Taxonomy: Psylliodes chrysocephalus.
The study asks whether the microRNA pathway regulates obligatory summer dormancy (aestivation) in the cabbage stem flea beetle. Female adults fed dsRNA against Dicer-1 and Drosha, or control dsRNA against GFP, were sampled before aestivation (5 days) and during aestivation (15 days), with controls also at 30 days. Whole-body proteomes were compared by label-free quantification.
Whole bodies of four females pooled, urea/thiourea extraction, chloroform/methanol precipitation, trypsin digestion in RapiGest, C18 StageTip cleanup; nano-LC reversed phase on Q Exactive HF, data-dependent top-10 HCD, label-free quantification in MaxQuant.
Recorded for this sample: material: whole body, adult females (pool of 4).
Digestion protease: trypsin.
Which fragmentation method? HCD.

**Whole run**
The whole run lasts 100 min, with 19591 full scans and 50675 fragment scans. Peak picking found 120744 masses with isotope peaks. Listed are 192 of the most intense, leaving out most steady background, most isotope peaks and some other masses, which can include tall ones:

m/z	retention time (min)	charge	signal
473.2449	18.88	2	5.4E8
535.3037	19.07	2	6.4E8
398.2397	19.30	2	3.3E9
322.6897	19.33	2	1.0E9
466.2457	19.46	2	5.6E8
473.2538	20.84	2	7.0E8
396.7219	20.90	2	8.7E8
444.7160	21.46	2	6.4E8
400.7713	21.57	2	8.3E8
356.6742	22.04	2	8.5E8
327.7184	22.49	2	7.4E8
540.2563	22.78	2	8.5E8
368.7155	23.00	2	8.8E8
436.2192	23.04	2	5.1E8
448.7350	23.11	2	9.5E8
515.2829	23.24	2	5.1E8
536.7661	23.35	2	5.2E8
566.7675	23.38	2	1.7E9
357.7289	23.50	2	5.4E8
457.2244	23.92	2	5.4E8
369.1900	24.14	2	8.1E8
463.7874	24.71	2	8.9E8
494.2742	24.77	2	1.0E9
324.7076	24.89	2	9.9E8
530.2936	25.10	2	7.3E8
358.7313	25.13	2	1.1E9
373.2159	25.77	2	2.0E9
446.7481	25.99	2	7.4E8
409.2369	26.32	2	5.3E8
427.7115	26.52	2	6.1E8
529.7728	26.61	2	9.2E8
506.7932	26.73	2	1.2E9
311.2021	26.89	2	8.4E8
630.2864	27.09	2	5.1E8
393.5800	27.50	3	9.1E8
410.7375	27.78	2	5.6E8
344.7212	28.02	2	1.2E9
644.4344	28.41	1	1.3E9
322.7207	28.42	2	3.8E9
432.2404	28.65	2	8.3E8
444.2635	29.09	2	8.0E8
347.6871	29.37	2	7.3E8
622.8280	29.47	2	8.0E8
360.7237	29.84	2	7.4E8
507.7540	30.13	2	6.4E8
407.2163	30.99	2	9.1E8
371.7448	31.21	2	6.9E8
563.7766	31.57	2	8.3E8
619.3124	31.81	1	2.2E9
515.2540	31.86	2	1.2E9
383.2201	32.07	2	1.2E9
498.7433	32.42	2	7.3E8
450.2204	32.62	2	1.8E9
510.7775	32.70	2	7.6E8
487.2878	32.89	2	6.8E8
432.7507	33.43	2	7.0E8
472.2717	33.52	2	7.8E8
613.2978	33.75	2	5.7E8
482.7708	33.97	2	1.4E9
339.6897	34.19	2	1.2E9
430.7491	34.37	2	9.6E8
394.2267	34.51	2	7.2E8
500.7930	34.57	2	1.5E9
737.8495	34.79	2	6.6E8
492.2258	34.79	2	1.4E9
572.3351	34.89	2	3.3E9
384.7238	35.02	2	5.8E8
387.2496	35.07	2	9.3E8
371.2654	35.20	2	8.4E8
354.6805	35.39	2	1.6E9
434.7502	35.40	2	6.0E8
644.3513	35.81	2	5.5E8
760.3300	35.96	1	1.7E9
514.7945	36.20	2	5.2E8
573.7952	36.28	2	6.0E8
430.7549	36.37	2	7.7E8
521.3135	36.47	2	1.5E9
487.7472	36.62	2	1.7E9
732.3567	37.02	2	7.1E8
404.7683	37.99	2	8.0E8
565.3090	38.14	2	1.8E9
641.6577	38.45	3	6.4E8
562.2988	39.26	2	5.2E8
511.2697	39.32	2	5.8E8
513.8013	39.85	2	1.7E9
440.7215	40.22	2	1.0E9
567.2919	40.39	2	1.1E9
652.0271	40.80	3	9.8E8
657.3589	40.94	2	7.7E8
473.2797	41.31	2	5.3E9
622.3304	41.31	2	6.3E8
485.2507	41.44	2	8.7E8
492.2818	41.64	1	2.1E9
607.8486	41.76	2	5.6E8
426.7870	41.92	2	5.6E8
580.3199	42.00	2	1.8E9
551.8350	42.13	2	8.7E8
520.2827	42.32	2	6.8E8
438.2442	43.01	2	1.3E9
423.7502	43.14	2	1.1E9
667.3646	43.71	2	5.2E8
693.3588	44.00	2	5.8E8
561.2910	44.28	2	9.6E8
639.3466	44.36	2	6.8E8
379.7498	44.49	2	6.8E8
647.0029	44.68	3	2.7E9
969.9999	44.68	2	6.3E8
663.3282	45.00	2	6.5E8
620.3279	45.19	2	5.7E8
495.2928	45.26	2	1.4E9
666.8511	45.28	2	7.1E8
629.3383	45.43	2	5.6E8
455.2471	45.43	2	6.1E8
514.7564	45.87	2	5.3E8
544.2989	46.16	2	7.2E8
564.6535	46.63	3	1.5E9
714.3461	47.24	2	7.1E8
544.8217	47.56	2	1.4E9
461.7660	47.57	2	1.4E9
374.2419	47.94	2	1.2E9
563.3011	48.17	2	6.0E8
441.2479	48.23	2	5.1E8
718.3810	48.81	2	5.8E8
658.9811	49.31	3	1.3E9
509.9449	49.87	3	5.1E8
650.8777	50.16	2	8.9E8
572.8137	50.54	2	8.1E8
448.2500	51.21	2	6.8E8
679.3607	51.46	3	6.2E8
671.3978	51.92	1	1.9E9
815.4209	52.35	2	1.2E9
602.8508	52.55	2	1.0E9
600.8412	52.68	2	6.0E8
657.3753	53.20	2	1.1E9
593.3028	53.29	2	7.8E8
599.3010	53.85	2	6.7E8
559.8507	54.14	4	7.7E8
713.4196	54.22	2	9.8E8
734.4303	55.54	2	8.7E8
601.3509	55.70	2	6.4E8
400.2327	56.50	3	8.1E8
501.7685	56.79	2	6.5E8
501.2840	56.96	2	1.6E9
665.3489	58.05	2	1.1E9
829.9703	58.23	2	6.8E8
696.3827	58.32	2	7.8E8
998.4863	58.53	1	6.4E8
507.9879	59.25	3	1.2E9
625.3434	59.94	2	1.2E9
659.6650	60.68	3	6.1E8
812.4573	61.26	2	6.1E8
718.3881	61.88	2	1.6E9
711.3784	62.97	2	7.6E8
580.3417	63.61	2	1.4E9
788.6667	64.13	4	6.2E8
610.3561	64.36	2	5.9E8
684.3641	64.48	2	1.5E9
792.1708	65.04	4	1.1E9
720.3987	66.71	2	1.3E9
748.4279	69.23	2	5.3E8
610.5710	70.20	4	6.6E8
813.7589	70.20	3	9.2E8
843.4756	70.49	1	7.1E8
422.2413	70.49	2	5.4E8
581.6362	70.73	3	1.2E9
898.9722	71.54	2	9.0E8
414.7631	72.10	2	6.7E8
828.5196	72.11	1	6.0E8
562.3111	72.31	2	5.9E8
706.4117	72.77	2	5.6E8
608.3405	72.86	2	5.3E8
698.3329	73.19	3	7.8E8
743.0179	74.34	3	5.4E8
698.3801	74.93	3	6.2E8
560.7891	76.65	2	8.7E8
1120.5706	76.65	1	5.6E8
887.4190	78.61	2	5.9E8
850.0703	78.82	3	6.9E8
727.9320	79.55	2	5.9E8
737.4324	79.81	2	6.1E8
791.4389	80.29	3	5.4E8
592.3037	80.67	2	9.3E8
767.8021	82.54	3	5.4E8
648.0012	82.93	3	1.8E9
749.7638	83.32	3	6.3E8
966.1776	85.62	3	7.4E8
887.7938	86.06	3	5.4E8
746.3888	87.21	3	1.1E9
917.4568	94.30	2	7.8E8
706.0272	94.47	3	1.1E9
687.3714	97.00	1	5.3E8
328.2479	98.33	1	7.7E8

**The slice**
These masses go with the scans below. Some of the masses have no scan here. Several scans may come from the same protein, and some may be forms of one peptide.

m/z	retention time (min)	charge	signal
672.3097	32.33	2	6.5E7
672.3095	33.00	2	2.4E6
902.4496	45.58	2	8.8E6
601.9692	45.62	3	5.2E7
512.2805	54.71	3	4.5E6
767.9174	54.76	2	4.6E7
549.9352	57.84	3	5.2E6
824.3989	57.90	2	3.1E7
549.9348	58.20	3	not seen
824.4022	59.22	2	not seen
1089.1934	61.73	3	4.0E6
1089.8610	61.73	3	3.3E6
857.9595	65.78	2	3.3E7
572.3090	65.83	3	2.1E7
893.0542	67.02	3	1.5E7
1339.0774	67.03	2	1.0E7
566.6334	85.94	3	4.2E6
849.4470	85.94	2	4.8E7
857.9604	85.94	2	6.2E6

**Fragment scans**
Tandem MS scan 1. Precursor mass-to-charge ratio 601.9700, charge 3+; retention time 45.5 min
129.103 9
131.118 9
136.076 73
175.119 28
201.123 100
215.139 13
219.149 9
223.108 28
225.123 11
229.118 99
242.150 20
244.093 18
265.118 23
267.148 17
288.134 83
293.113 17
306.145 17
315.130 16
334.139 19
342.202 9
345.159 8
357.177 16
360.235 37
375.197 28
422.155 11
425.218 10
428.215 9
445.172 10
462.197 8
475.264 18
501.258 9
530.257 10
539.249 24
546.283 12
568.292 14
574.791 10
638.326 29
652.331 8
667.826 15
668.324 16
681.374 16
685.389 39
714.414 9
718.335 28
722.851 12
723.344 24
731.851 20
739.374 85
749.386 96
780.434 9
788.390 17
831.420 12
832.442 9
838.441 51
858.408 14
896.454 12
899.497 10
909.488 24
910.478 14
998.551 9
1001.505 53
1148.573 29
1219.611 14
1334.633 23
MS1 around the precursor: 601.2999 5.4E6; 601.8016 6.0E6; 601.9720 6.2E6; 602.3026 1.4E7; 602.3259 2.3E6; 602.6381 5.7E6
Best match: VEIQDAFYVTYDGKR
Probability: 99%
Protein: Vitellogenin (PSYICH_LOCUS4159, A0A9P0GA57)
Identified fragments: y1 +R (175.119), y3 +GK (360.235), y4 +D (475.264), y5 +Y (638.326), y6 +T (739.374), y7 +V (838.441), y8 +Y (1001.505), y8 2+ (501.258), y9 +F (1148.573), y9 2+ (574.791), y10 +A (1219.611), y11 +D (1334.633), y11 2+ (667.826), y12 2+ +Q (731.851), y13 2+ +I (788.390), b2 +VE (229.118), b3 +I (342.202), y12-H2O 2+ (722.851), y12-NH3 2+ (723.344), a2 (201.123), int(IQ) (242.150), int(QD) (244.093), int(TY) (265.118), int(QDA) (315.130), int(DAF) (334.139), int(IQD) (357.177), int(IQDA) (428.215), int(QDAF) (462.197), imm Y (136.076), y11 2+ isotope (668.324)
Further peaks fit a co-eluting peptide: GTFFPLTGM[Oxidation]SK [z=2] - b3 (306.145), y5 (539.249), y6 (652.331), y7 (749.386), y8 (896.454)

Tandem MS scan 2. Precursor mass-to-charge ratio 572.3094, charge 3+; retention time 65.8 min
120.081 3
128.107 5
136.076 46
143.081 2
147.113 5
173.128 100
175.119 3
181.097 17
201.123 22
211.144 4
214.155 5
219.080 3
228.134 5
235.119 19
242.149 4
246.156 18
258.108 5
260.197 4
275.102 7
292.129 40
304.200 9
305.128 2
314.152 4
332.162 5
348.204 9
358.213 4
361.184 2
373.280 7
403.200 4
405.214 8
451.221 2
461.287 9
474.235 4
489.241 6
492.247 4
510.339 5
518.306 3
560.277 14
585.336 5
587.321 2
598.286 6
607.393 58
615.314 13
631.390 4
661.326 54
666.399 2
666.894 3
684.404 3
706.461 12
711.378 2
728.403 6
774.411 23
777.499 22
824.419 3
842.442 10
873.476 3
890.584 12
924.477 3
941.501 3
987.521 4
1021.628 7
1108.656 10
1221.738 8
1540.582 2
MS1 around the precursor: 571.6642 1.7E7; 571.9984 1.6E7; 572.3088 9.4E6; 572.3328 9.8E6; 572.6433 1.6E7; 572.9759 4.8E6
Best match: QEPLFINVITAQDAR
Probability: 99%
Protein: Vitellogenin (PSYICH_LOCUS4159, A0A9P0GA57)
Identified fragments: y1 +R (175.119), y2 +A (246.156), y3 +D (361.184), y3 2+ (181.097), y4 +Q (489.241), y5 +A (560.277), y6 +T (661.326), y7 +I (774.411), y8 +V (873.476), y9 +N (987.521), b2 +QE (258.108), b5 +PLF (615.314), b6 +I (728.403), b7 +N (842.442), b8 +V (941.501), b4-NH3 (451.221), b5-NH3 (598.286), b6-NH3 (711.378), b8-NH3 (924.477), a5 (587.321), int(PLF) (358.213), int(PLFIN) (585.336), int(PLFINV) (684.404), imm F (120.081)
Further peaks fit a co-eluting peptide: SIYQLSMLAVPHLIK [z=3] - y1 (147.113), b2 (201.123), y2 (260.197), y3 (373.280), b4 (492.247), y4 (510.339), y5 (607.393), y6 (706.461), y7 (777.499), y8 (890.584), y9 (1021.628), y10 (1108.656), y11 (1221.738)

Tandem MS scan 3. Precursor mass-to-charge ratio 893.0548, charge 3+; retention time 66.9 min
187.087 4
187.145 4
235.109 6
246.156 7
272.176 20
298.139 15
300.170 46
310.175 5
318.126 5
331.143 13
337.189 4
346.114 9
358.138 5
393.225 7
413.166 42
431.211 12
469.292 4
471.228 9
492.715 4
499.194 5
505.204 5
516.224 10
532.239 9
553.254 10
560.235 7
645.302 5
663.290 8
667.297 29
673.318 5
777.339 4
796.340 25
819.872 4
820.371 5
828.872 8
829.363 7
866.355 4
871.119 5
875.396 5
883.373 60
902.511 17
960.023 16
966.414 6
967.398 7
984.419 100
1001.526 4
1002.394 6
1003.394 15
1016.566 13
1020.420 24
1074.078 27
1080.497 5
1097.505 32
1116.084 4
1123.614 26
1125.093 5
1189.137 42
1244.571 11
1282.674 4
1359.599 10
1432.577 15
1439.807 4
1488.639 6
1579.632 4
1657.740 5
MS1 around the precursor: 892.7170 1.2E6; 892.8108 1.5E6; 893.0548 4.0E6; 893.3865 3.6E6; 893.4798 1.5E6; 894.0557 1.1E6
Best match: GLC[Carbamidomethyl]GQFNDQPAEDFLTSENC[Carbamidomethyl]FAR at M+1
Probability: 99%
Protein: Vitellogenin (PSYICH_LOCUS4159, A0A9P0GA57)
Identified fragments: y2 +AR (246.156), y3 +F (393.225), y4 +C[Carbamidomethyl] (553.254), y5 +N (667.297), y6 +E (796.340), y7 +S (883.373), y8 +T (984.419), y8 2+ (492.715), y9 +L (1097.505), y10 +F (1244.571), y11 +D (1359.599), y12 +E (1488.639), y14 2+ +PA (828.872), b3 +GLC[Carbamidomethyl] (331.143), b5 +GQ (516.224), b6 +F (663.290), b7 +N (777.339), b9 +DQ (1020.420), b13 (1432.577), y8-H2O (966.414), y8-NH3 (967.398), b5-NH3 (499.194), b9-NH3 (1003.394), int(PAE) (298.139), int(NDQ) (358.138), int(PAED) (413.166), int(LTSE) (431.211), int(QFND) (505.204), int(PAEDF) (560.235), int(PAEDFL) (673.318)

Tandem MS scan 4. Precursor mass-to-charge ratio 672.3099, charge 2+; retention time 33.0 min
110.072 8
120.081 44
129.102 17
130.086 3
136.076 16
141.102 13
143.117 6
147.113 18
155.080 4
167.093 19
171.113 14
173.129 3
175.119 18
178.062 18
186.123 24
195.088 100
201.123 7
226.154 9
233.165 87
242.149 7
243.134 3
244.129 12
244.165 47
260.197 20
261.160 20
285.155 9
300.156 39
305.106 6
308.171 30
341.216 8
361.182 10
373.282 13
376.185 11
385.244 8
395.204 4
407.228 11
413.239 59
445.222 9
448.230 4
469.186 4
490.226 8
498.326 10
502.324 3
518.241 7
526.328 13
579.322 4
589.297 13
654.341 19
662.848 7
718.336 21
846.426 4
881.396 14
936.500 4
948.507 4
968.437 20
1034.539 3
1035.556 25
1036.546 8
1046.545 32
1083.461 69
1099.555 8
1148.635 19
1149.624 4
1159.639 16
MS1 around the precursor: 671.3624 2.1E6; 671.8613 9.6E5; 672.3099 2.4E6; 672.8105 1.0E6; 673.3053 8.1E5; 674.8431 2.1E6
Best match: FIDSYEVEGER
Probability: 99%
Protein: Vitellogenin (PSYICH_LOCUS4159, A0A9P0GA57)
Identified fragments: y1 +R (175.119), y3 +GE (361.182), y4 +E (490.226), y5 +V (589.297), y6 +E (718.336), y7 +Y (881.396), y8 +S (968.437), y9 +D (1083.461), b2 +FI (261.160), b3 +D (376.185), a2 (233.165), imm F (120.081), imm Y (136.076)

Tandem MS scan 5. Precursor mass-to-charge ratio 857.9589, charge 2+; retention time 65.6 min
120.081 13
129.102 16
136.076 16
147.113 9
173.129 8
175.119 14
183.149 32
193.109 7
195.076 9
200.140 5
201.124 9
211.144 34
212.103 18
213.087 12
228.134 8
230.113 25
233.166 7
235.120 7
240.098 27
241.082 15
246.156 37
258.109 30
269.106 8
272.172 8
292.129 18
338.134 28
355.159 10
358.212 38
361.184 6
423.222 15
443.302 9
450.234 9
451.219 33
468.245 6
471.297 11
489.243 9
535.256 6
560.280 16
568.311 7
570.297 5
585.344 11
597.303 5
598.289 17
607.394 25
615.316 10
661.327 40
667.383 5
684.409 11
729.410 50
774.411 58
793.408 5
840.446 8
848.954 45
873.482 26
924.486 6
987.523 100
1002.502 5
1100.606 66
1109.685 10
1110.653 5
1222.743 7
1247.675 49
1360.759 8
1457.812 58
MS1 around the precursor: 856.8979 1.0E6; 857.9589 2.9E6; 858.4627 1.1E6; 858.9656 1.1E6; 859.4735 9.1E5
Same neutral mass as scan 2, at another charge and at about the same time. The peaks in common include scan 2's y2, y3, y4, y5, y6, y7, y8 and y9.
Best match: QEPLFINVITAQDAR
Probability: 99%
Protein: Vitellogenin (PSYICH_LOCUS4159, A0A9P0GA57)
Identified fragments: y1 +R (175.119), y2 +A (246.156), y3 +D (361.184), y4 +Q (489.243), y5 +A (560.280), y6 +T (661.327), y7 +I (774.411), y8 +V (873.482), y9 +N (987.523), y10 +I (1100.606), y11 +F (1247.675), y12 +L (1360.759), y13 +P (1457.812), y13 2+ (729.410), b2 +QE (258.109), b3 +P (355.159), b4 +L (468.245), b5 +F (615.316), b2-H2O (240.098), b2-NH3 (241.082), b3-NH3 (338.134), b4-H2O (450.234), b4-NH3 (451.219), b5-H2O (597.303), b5-NH3 (598.289), b8-NH3 (924.486), a2 (230.113), prec-H2O 2+ (848.954), int(PL-CO) (183.149), int(IN-CO) (200.140), int(PL) (211.144), int(IN) (228.134), int(PLF) (358.212), int(PLFI) (471.297), int(PLFIN) (585.344), int(PLFINV) (684.409), imm F (120.081)

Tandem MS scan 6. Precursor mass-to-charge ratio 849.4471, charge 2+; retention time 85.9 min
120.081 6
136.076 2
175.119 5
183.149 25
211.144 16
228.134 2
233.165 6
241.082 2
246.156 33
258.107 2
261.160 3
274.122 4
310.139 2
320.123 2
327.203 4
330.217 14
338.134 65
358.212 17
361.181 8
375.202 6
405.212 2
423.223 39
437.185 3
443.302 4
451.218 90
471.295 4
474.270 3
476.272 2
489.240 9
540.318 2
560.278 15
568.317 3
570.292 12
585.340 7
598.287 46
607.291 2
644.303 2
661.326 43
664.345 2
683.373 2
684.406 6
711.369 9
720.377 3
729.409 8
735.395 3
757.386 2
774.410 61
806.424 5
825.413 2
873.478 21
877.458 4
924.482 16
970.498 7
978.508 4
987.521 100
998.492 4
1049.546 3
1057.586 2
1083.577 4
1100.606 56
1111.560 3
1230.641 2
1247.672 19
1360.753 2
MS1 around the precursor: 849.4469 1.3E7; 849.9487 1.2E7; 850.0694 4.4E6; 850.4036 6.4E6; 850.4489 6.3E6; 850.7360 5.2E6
Relative to scan 5, the neutral mass is about 17.02 Da lighter. Shared peaks include that scan's y6, y7, y8, y9, y10, y11, y12 and y13 2+. Shifted by that mass: that scan's b2 to 241.082, b3 to 338.134, b4 to 451.218, b5 to 598.287.
Best match: [Gln->pyro-Glu]-QEPLFINVITAQDAR
Probability: 99%
Protein: Vitellogenin (PSYICH_LOCUS4159, A0A9P0GA57)
Identified fragments: y1 +R (175.119), y2 +A (246.156), y3 +D (361.181), y4 +Q (489.240), y5 +A (560.278), y6 +T (661.326), y7 +I (774.410), y8 +V (873.478), y9 +N (987.521), y10 +I (1100.606), y11 +F (1247.672), y12 +L (1360.753), y13 2+ +P (729.409), b2 +[Gln->pyro-Glu]-QE (241.082), b3 +P (338.134), b4 +L (451.218), b5 +F (598.287), b6 +I (711.369), b7 +N (825.413), b8 +V (924.482), y6-NH3 (644.303), y7-NH3 (757.386), y9-NH3 (970.498), y10-NH3 (1083.577), y11-NH3 (1230.641), b3-H2O (320.123), a3 (310.139), a4 (423.223), a5 (570.292), a6 (683.373), int(PL-CO) (183.149), int(PL) (211.144), int(IN) (228.134), int(LF-CO) (233.165), int(LF) (261.160), int(INV) (327.203), int(PLF) (358.212), int(FIN) (375.202), int(PLFI) (471.295), int(FINV) (474.270), int(PLFIN) (585.340), int(PLFINV) (684.406), imm F (120.081)

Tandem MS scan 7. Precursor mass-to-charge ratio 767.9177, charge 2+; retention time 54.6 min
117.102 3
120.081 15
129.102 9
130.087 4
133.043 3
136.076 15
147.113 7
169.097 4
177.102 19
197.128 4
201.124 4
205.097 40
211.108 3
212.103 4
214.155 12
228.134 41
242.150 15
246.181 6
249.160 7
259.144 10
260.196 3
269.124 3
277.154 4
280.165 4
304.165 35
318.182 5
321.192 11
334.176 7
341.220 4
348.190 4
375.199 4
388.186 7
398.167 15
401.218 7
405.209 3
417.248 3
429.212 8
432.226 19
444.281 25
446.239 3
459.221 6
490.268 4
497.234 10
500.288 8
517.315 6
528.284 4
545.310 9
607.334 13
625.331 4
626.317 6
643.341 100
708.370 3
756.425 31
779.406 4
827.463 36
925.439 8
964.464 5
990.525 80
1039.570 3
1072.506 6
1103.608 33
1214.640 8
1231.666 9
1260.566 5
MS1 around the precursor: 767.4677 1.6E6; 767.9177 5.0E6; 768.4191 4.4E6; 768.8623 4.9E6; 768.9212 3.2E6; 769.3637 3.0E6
Best match: GFVQIYALPNGEVK
Probability: 99%
Protein: Vitellogenin (PSYICH_LOCUS4159, A0A9P0GA57)
Identified fragments: y1 +K (147.113), y2 +V (246.181), y6 (643.341), y7 +L (756.425), y8 +A (827.463), y9 +Y (990.525), y11 +QI (1231.666), b2 +GF (205.097), b3 +V (304.165), b4 +Q (432.226), b5 +I (545.310), b6 +Y (708.370), b7 +A (779.406), y1-H2O (129.102), y1-NH3 (130.087), y6-H2O (625.331), y6-NH3 (626.317), y11-NH3 (1214.640), y11-H2O 2+ (607.334), b5-NH3 (528.284), a2 (177.102), a5 (517.315), int(PN) (212.103), int(QI-CO) (214.155), int(VQ) (228.134), int(QI) (242.150), int(IY-CO) (249.160), int(PNG) (269.124), int(IY) (277.154), int(VQI) (341.220), int(IYA) (348.190), int(PNGE) (398.167), int(PNGEV) (497.234), imm F (120.081), imm Y (136.076)

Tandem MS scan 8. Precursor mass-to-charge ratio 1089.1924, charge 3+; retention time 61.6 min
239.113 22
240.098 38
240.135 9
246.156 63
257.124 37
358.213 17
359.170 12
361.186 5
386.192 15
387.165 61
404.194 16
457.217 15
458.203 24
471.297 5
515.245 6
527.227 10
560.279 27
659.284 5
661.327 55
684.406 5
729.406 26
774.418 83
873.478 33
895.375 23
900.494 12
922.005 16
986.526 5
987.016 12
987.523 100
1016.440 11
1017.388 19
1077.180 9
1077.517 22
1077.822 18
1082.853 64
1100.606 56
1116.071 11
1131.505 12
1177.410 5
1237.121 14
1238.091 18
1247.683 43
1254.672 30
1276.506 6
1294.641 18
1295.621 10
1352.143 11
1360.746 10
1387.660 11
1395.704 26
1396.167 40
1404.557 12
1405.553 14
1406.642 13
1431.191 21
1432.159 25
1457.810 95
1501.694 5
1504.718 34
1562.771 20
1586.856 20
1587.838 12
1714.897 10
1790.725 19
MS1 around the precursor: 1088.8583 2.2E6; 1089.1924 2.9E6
Best match: QQFASDDNQC[Carbamidomethyl]VEKQEPLFINVITAQDAR at M+1
Probability: 99%
Protein: Vitellogenin (PSYICH_LOCUS4159, A0A9P0GA57)
Identified fragments: y2 +AR (246.156), y3 +D (361.186), y5 +AQ (560.279), y6 +T (661.327), y7 +I (774.418), y8 +V (873.478), y9 +N (987.523), y10 +I (1100.606), y11 +F (1247.683), y12 +L (1360.746), y13 +P (1457.810), y13 2+ (729.406), y14 +E (1586.856), y15 +Q (1714.897), y16 2+ +K (922.005), y17 2+ +E (986.526), y19 2+ +C[Carbamidomethyl]V (1116.071), y21 2+ +NQ (1237.121), y22 2+ +D (1294.641), y23 2+ +D (1352.143), y25 2+ +AS (1431.191), y26 2+ +F (1504.718), b2 +QQ (257.124), b3 +F (404.194), b2-H2O (239.113), b2-NH3 (240.098), b3-NH3 (387.165), b4-H2O (457.217), b4-NH3 (458.203), b6-H2O (659.284), b9-NH3 (1017.388), b10-NH3 (1177.410), b11-NH3 (1276.506), b12-H2O (1404.557), b15-NH3 (1790.725), b15-H2O 2+ (895.375), b26-NH3 2+ (1501.694), prec-H2O 3+ (1082.853), int(PLF) (358.213), int(PLFI) (471.297), int(EKQE) (515.245), int(PLFINV) (684.406), b12-H2O isotope (1405.553)

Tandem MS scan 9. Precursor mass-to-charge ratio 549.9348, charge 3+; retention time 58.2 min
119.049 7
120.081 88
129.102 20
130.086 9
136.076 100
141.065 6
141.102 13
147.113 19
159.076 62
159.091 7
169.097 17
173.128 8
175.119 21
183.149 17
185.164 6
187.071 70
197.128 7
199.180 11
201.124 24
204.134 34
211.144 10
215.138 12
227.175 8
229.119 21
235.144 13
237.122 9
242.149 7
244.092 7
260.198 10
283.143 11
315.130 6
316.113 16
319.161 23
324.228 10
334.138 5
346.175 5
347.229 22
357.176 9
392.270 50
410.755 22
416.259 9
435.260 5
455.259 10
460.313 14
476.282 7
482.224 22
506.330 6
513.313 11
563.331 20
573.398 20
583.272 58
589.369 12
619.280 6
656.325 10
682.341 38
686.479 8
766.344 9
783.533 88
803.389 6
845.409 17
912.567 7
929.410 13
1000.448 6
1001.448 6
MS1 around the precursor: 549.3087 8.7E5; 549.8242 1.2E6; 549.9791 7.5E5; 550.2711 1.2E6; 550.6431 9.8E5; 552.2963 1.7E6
Against scan 1, the neutral mass is about 156.11 Da lighter. Shared peaks include that scan's b2. Moved by the same mass: that scan's y3 to 204.134 (y2 here), y4 to 319.161 (y3 here), y5 to 482.224 (y4 here), y6 to 583.272 (y5 here), y7 to 682.341 (y6 here).
Best match: VEIQDAFYVTYDGK
Probability: 99%
Protein: Vitellogenin (PSYICH_LOCUS4159, A0A9P0GA57)
Identified fragments: y1 +K (147.113), y2 +G (204.134), y3 +D (319.161), y4 +Y (482.224), y5 +T (583.272), y6 +V (682.341), y7 +Y (845.409), b2 +VE (229.119), b6 (656.325), b7 +F (803.389), y1-H2O (129.102), y1-NH3 (130.086), y13-NH3 2+ (766.344), a2 (201.124), int(QDA) (315.130), int(DAF) (334.138), int(IQD) (357.176), imm F (120.081), imm Y (136.076)
Further peaks fit a co-eluting peptide: DAEPILISLK [z=2] - b2 (187.071), y2 (260.198), b3 (316.113), y3 (347.229), y4 (460.313), y5 (573.398), y6 (686.479), y7 (783.533)

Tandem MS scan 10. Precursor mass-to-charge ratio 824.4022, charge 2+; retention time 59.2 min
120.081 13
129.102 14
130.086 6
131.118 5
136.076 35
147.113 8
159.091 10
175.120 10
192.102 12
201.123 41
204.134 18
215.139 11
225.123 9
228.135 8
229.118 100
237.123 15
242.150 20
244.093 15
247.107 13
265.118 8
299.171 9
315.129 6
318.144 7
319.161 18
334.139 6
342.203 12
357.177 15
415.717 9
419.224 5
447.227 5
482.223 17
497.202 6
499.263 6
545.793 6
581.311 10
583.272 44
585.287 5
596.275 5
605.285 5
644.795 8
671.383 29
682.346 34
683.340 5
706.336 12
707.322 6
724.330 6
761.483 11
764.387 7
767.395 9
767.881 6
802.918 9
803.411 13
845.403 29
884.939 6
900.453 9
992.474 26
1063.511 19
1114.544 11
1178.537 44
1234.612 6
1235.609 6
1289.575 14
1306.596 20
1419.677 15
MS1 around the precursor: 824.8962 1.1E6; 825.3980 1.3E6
Same neutral mass as scan 9, at another charge. Shared peaks include scan 9's b2, y1, y2, y3, y4, y5, y6 and y7.
Best match: VEIQDAFYVTYDGK
Probability: 99%
Protein: Vitellogenin (PSYICH_LOCUS4159, A0A9P0GA57)
Identified fragments: y1 +K (147.113), y2 +G (204.134), y3 +D (319.161), y4 +Y (482.223), y5 +T (583.272), y6 +V (682.346), y7 +Y (845.403), y8 +F (992.474), y9 +A (1063.511), y10 +D (1178.537), y11 +Q (1306.596), y12 +I (1419.677), b2 +VE (229.118), b3 +I (342.203), b5 +QD (585.287), y1-H2O (129.102), y1-NH3 (130.086), y11-NH3 (1289.575), y11-H2O 2+ (644.795), a2 (201.123), int(TY-CO) (237.123), int(IQ) (242.150), int(QD) (244.093), int(TY-H2O) (247.107), int(TY) (265.118), int(QDA) (315.129), int(DAF) (334.139), int(IQD) (357.177), int(DAFY) (497.202), imm F (120.081), imm Y (136.076)

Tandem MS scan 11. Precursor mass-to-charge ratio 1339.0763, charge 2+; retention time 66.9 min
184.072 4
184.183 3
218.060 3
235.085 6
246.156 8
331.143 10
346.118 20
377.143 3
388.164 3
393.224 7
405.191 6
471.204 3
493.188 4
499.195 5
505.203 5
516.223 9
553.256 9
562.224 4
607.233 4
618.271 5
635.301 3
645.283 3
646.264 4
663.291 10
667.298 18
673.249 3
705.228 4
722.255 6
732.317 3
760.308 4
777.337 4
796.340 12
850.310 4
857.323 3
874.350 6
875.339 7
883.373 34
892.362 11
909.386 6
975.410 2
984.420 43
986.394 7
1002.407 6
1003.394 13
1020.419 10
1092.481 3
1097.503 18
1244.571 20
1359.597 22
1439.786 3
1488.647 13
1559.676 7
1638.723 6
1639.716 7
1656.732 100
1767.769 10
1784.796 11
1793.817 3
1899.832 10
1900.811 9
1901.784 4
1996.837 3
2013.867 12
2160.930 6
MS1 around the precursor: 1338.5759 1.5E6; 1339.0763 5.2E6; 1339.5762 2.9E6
Best match: GLC[Carbamidomethyl]GQFNDQPAEDFLTSENC[Carbamidomethyl]FAR at M+1
Probability: 99%
Protein: Vitellogenin (PSYICH_LOCUS4159, A0A9P0GA57)
Identified fragments: y2 +AR (246.156), y3 +F (393.224), y4 +C[Carbamidomethyl] (553.256), y5 +N (667.298), y6 +E (796.340), y7 +S (883.373), y8 +T (984.420), y9 +L (1097.503), y10 +F (1244.571), y11 +D (1359.597), y12 +E (1488.647), y13 +A (1559.676), y14 +P (1656.732), y15 +Q (1784.796), y16 +D (1899.832), y17 +N (2013.867), y18 +F (2160.930), b3 +GLC[Carbamidomethyl] (331.143), b4 +G (388.164), b5 +Q (516.223), b6 +F (663.291), b7 +N (777.337), b8 +D (892.362), b9 +Q (1020.419), y14-H2O (1638.723), y14-NH3 (1639.716), y15-NH3 (1767.769), y17-NH3 (1996.837), b5-NH3 (499.195), b6-H2O (645.283), b6-NH3 (646.264), b7-NH3 (760.308), b8-H2O (874.350), b8-NH3 (875.339), b9-H2O (1002.407), b9-NH3 (1003.394), a6 (635.301), int(C[Carbamidomethyl]G) (218.060), int(C[Carbamidomethyl]GQ) (346.118), int(FND) (377.143), int(C[Carbamidomethyl]GQF) (493.188), int(QFND) (505.203)

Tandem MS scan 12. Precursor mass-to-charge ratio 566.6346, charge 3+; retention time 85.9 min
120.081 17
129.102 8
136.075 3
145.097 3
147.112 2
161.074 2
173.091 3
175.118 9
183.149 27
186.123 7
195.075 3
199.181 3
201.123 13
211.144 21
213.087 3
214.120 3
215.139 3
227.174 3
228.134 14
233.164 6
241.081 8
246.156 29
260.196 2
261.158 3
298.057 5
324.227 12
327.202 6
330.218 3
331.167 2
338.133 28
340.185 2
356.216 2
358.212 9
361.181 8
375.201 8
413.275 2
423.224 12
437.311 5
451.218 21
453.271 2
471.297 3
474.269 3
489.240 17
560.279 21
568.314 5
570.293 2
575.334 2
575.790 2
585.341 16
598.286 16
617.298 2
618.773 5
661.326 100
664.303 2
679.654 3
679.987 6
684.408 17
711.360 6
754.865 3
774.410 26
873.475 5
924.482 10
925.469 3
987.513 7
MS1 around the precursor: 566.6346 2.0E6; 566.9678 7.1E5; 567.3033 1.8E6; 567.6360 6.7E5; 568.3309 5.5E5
The same neutral mass as scan 6, at another charge and at about the same time. Shared peaks include scan 6's y2, y3, y4, y5, y6, y7, y8 and y9.
Best match: [Gln->pyro-Glu]-QEPLFINVITAQDAR
Probability: 99%
Protein: Vitellogenin (PSYICH_LOCUS4159, A0A9P0GA57)
Identified fragments: y1 +R (175.118), y2 +A (246.156), y3 +D (361.181), y4 +Q (489.240), y5 +A (560.279), y6 +T (661.326), y6 2+ (331.167), y7 +I (774.410), y8 +V (873.475), y9 +N (987.513), b2 +[Gln->pyro-Glu]-QE (241.081), b3 +P (338.133), b4 +L (451.218), b5 +F (598.286), b8 +INV (924.482), a2 (213.087), a4 (423.224), a5 (570.293), int(TA-CO) (145.097), int(TA) (173.091), int(PL-CO) (183.149), int(NV-CO) (186.123), int(PL) (211.144), int(NV) (214.120), int(IT) (215.139), int(IN) (228.134), int(LF-CO) (233.164), int(LF) (261.158), int(INV) (327.202), int(EPL) (340.185), int(PLF) (358.212), int(FIN) (375.201), int(PLFI) (471.297), int(FINV) (474.269), int(PLFIN) (585.341), int(PLFINV) (684.408), imm F (120.081)

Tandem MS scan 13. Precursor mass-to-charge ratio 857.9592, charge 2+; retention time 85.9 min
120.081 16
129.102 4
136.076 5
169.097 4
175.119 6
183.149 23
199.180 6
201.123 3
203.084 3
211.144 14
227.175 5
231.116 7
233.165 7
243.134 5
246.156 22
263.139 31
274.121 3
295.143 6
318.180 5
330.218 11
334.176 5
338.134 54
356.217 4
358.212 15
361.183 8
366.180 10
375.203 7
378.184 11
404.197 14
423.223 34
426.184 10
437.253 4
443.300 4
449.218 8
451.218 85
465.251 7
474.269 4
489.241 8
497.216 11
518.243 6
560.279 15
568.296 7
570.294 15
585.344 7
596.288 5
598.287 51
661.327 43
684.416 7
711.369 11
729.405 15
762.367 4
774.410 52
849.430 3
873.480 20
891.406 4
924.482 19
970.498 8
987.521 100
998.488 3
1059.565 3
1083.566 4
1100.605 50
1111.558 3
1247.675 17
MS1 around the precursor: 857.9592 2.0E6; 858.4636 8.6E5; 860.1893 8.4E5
The same precursor as scan 5, but 20 min later. Shared peaks include scan 5's y5, y6, y7, y8, y9, y10, y11 and y13 2+.
Best match: QEPLFINVITAQDAR
Probability: 99%
Protein: Vitellogenin (PSYICH_LOCUS4159, A0A9P0GA57)
Identified fragments: y1 +R (175.119), y2 +A (246.156), y3 +D (361.183), y4 +Q (489.241), y5 +A (560.279), y6 +T (661.327), y7 +I (774.410), y8 +V (873.480), y9 +N (987.521), y10 +I (1100.605), y11 +F (1247.675), y13 2+ +PL (729.405), y9-NH3 (970.498), b3-NH3 (338.134), b4-NH3 (451.218), b5-NH3 (598.287), b6-NH3 (711.369), b8-NH3 (924.482), int(PL-CO) (183.149), int(PL) (211.144), int(PLF) (358.212), int(FIN) (375.203), int(FINV) (474.269), imm F (120.081)

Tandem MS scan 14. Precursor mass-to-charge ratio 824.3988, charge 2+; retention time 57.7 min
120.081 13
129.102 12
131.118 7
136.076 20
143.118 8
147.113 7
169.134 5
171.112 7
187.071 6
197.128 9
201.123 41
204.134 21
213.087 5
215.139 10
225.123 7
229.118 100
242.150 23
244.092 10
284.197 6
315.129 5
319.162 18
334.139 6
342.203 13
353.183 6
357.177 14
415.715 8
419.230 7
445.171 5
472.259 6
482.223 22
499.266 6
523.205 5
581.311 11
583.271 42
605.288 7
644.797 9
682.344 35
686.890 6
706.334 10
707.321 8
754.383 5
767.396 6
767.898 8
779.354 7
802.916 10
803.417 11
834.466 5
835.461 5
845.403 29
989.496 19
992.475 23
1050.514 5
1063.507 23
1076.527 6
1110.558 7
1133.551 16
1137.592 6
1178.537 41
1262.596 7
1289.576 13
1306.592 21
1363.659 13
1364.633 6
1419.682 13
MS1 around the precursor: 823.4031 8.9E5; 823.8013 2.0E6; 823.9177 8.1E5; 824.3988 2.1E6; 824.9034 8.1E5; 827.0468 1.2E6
The same neutral mass as scan 9, in a different charge state and at about the same time. Recurring here: scan 9's b2, y1, y2, y3, y4, y5, y6 and y7.
Best match: VEIQDAFYVTYDGK
Probability: 99%
Protein: Vitellogenin (PSYICH_LOCUS4159, A0A9P0GA57)
Identified fragments: y1 +K (147.113), y2 +G (204.134), y3 +D (319.162), y4 +Y (482.223), y5 +T (583.271), y6 +V (682.344), y7 +Y (845.403), y8 +F (992.475), y9 +A (1063.507), y10 +D (1178.537), y11 +Q (1306.592), y12 +I (1419.682), b2 +VE (229.118), b3 +I (342.203), y1-H2O (129.102), y11-NH3 (1289.576), y11-H2O 2+ (644.797), a2 (201.123), int(DA) (187.071), int(IQ) (242.150), int(QD) (244.092), int(QDA) (315.129), int(DAF) (334.139), int(IQD) (357.177), imm F (120.081), imm Y (136.076)

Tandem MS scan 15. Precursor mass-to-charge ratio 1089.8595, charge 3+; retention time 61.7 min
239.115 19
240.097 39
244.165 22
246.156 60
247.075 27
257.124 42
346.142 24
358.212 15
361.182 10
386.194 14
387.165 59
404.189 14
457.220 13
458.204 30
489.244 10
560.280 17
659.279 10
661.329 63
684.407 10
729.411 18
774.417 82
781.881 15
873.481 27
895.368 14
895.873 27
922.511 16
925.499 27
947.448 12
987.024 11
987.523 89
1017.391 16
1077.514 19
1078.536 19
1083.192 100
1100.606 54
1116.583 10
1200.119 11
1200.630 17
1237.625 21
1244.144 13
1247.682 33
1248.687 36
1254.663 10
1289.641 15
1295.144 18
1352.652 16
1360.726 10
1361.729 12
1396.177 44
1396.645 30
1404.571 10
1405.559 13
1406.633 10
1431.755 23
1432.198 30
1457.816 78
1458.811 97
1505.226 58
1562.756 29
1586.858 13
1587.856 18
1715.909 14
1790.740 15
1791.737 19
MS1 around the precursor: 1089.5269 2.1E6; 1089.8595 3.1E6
Best match: QQFASDDNQC[Carbamidomethyl]VEKQ[Deamidated]EPLFINVITAQDAR at M+2
Probability: 90%
Protein: Vitellogenin (PSYICH_LOCUS4159, A0A9P0GA57)
Identified fragments: y2 +AR (246.156), y3 +D (361.182), y4 +Q (489.244), y5 +A (560.280), y6 +T (661.329), y7 +I (774.417), y8 +V (873.481), y9 +N (987.523), y10 +I (1100.606), y11 +F (1247.682), y13 +PL (1457.816), y13 2+ (729.411), y14 +E (1586.858), y15 +Q[Deamidated] (1715.909), y16 2+ +K (922.511), y17 2+ +E (987.024), y19 2+ +C[Carbamidomethyl]V (1116.583), y21 2+ +NQ (1237.625), y22 2+ +D (1295.144), y23 2+ +D (1352.652), y24 2+ +S (1396.177), y26 2+ +FA (1505.226), b2 +QQ (257.124), b3 +F (404.189), b2-H2O (239.115), b2-NH3 (240.097), b3-NH3 (387.165), b4-H2O (457.220), b4-NH3 (458.204), b6-H2O (659.279), b9-NH3 (1017.391), b12-H2O (1404.571), b12-NH3 (1405.559), b15-H2O (1790.740), b15-NH3 (1791.737), b15-H2O 2+ (895.873), prec-H2O 3+ (1083.192), int(PLF) (358.212), int(PLFINV) (684.407), y11 isotope (1248.687), y13 isotope (1458.811), y14 isotope (1587.856)

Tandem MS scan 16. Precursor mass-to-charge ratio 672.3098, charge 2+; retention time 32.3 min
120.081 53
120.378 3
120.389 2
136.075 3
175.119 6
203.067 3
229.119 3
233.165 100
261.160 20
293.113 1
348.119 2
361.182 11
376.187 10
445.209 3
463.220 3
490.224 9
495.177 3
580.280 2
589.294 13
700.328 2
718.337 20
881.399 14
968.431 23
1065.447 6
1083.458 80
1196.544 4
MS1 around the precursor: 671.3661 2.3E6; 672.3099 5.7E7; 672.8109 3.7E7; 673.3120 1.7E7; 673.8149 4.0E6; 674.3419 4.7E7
The same precursor as scan 4. Recurring here: scan 4's y1, y3, y4, y5, y6, y7, y8 and y9.
Best match: FIDSYEVEGER
Probability: 99%
Protein: Vitellogenin (PSYICH_LOCUS4159, A0A9P0GA57)
Identified fragments: y1 +R (175.119), y3 +GE (361.182), y4 +E (490.224), y5 +V (589.294), y6 +E (718.337), y7 +Y (881.399), y8 +S (968.431), y9 +D (1083.458), y10 +I (1196.544), b2 +FI (261.160), b3 +D (376.187), b4 +S (463.220), y6-H2O (700.328), y9-H2O (1065.447), b4-H2O (445.209), a2 (233.165), int(DS) (203.067), int(ID) (229.119), int(YE) (293.113), imm F (120.081), imm Y (136.075)

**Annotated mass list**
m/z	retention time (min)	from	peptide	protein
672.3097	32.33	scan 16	FIDSYEVEGER	Vitellogenin (A0A9P0GA57)
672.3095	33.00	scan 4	FIDSYEVEGER	Vitellogenin (A0A9P0GA57)
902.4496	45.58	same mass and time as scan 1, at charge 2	VEIQDAFYVTYDGKR	Vitellogenin (A0A9P0GA57)
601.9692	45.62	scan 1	VEIQDAFYVTYDGKR	Vitellogenin (A0A9P0GA57)
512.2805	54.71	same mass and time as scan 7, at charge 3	GFVQIYALPNGEVK	Vitellogenin (A0A9P0GA57)
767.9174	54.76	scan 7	GFVQIYALPNGEVK	Vitellogenin (A0A9P0GA57)
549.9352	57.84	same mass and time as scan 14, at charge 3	VEIQDAFYVTYDGK	Vitellogenin (A0A9P0GA57)
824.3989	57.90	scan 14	VEIQDAFYVTYDGK	Vitellogenin (A0A9P0GA57)
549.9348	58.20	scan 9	VEIQDAFYVTYDGK	Vitellogenin (A0A9P0GA57)
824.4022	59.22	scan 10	VEIQDAFYVTYDGK	Vitellogenin (A0A9P0GA57)
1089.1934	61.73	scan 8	QQFASDDNQC[Carbamidomethyl]VEKQEPLFINVITAQDAR at M+1	Vitellogenin (A0A9P0GA57)
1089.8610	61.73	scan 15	QQFASDDNQC[Carbamidomethyl]VEKQ[Deamidated]EPLFINVITAQDAR at M+2	Vitellogenin (A0A9P0GA57)
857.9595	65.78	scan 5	QEPLFINVITAQDAR	Vitellogenin (A0A9P0GA57)
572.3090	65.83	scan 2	QEPLFINVITAQDAR	Vitellogenin (A0A9P0GA57)
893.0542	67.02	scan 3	GLC[Carbamidomethyl]GQFNDQPAEDFLTSENC[Carbamidomethyl]FAR at M+1	Vitellogenin (A0A9P0GA57)
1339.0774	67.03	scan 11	GLC[Carbamidomethyl]GQFNDQPAEDFLTSENC[Carbamidomethyl]FAR at M+1	Vitellogenin (A0A9P0GA57)
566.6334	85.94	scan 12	[Gln->pyro-Glu]-QEPLFINVITAQDAR	Vitellogenin (A0A9P0GA57)
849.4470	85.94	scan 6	[Gln->pyro-Glu]-QEPLFINVITAQDAR	Vitellogenin (A0A9P0GA57)
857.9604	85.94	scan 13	QEPLFINVITAQDAR	Vitellogenin (A0A9P0GA57)

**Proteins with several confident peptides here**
- Scans 1, 2, 3, 4, 5, 6, 7, 8, 9, 10, 11, 12, 13, 14, 15 and 16: 7 peptides of Vitellogenin (PSYICH_LOCUS4159, A0A9P0GA57). These scans cover residues 1588-1616, 1632-1654, 1659-1669 and 1675-1702 of its 1802 residues.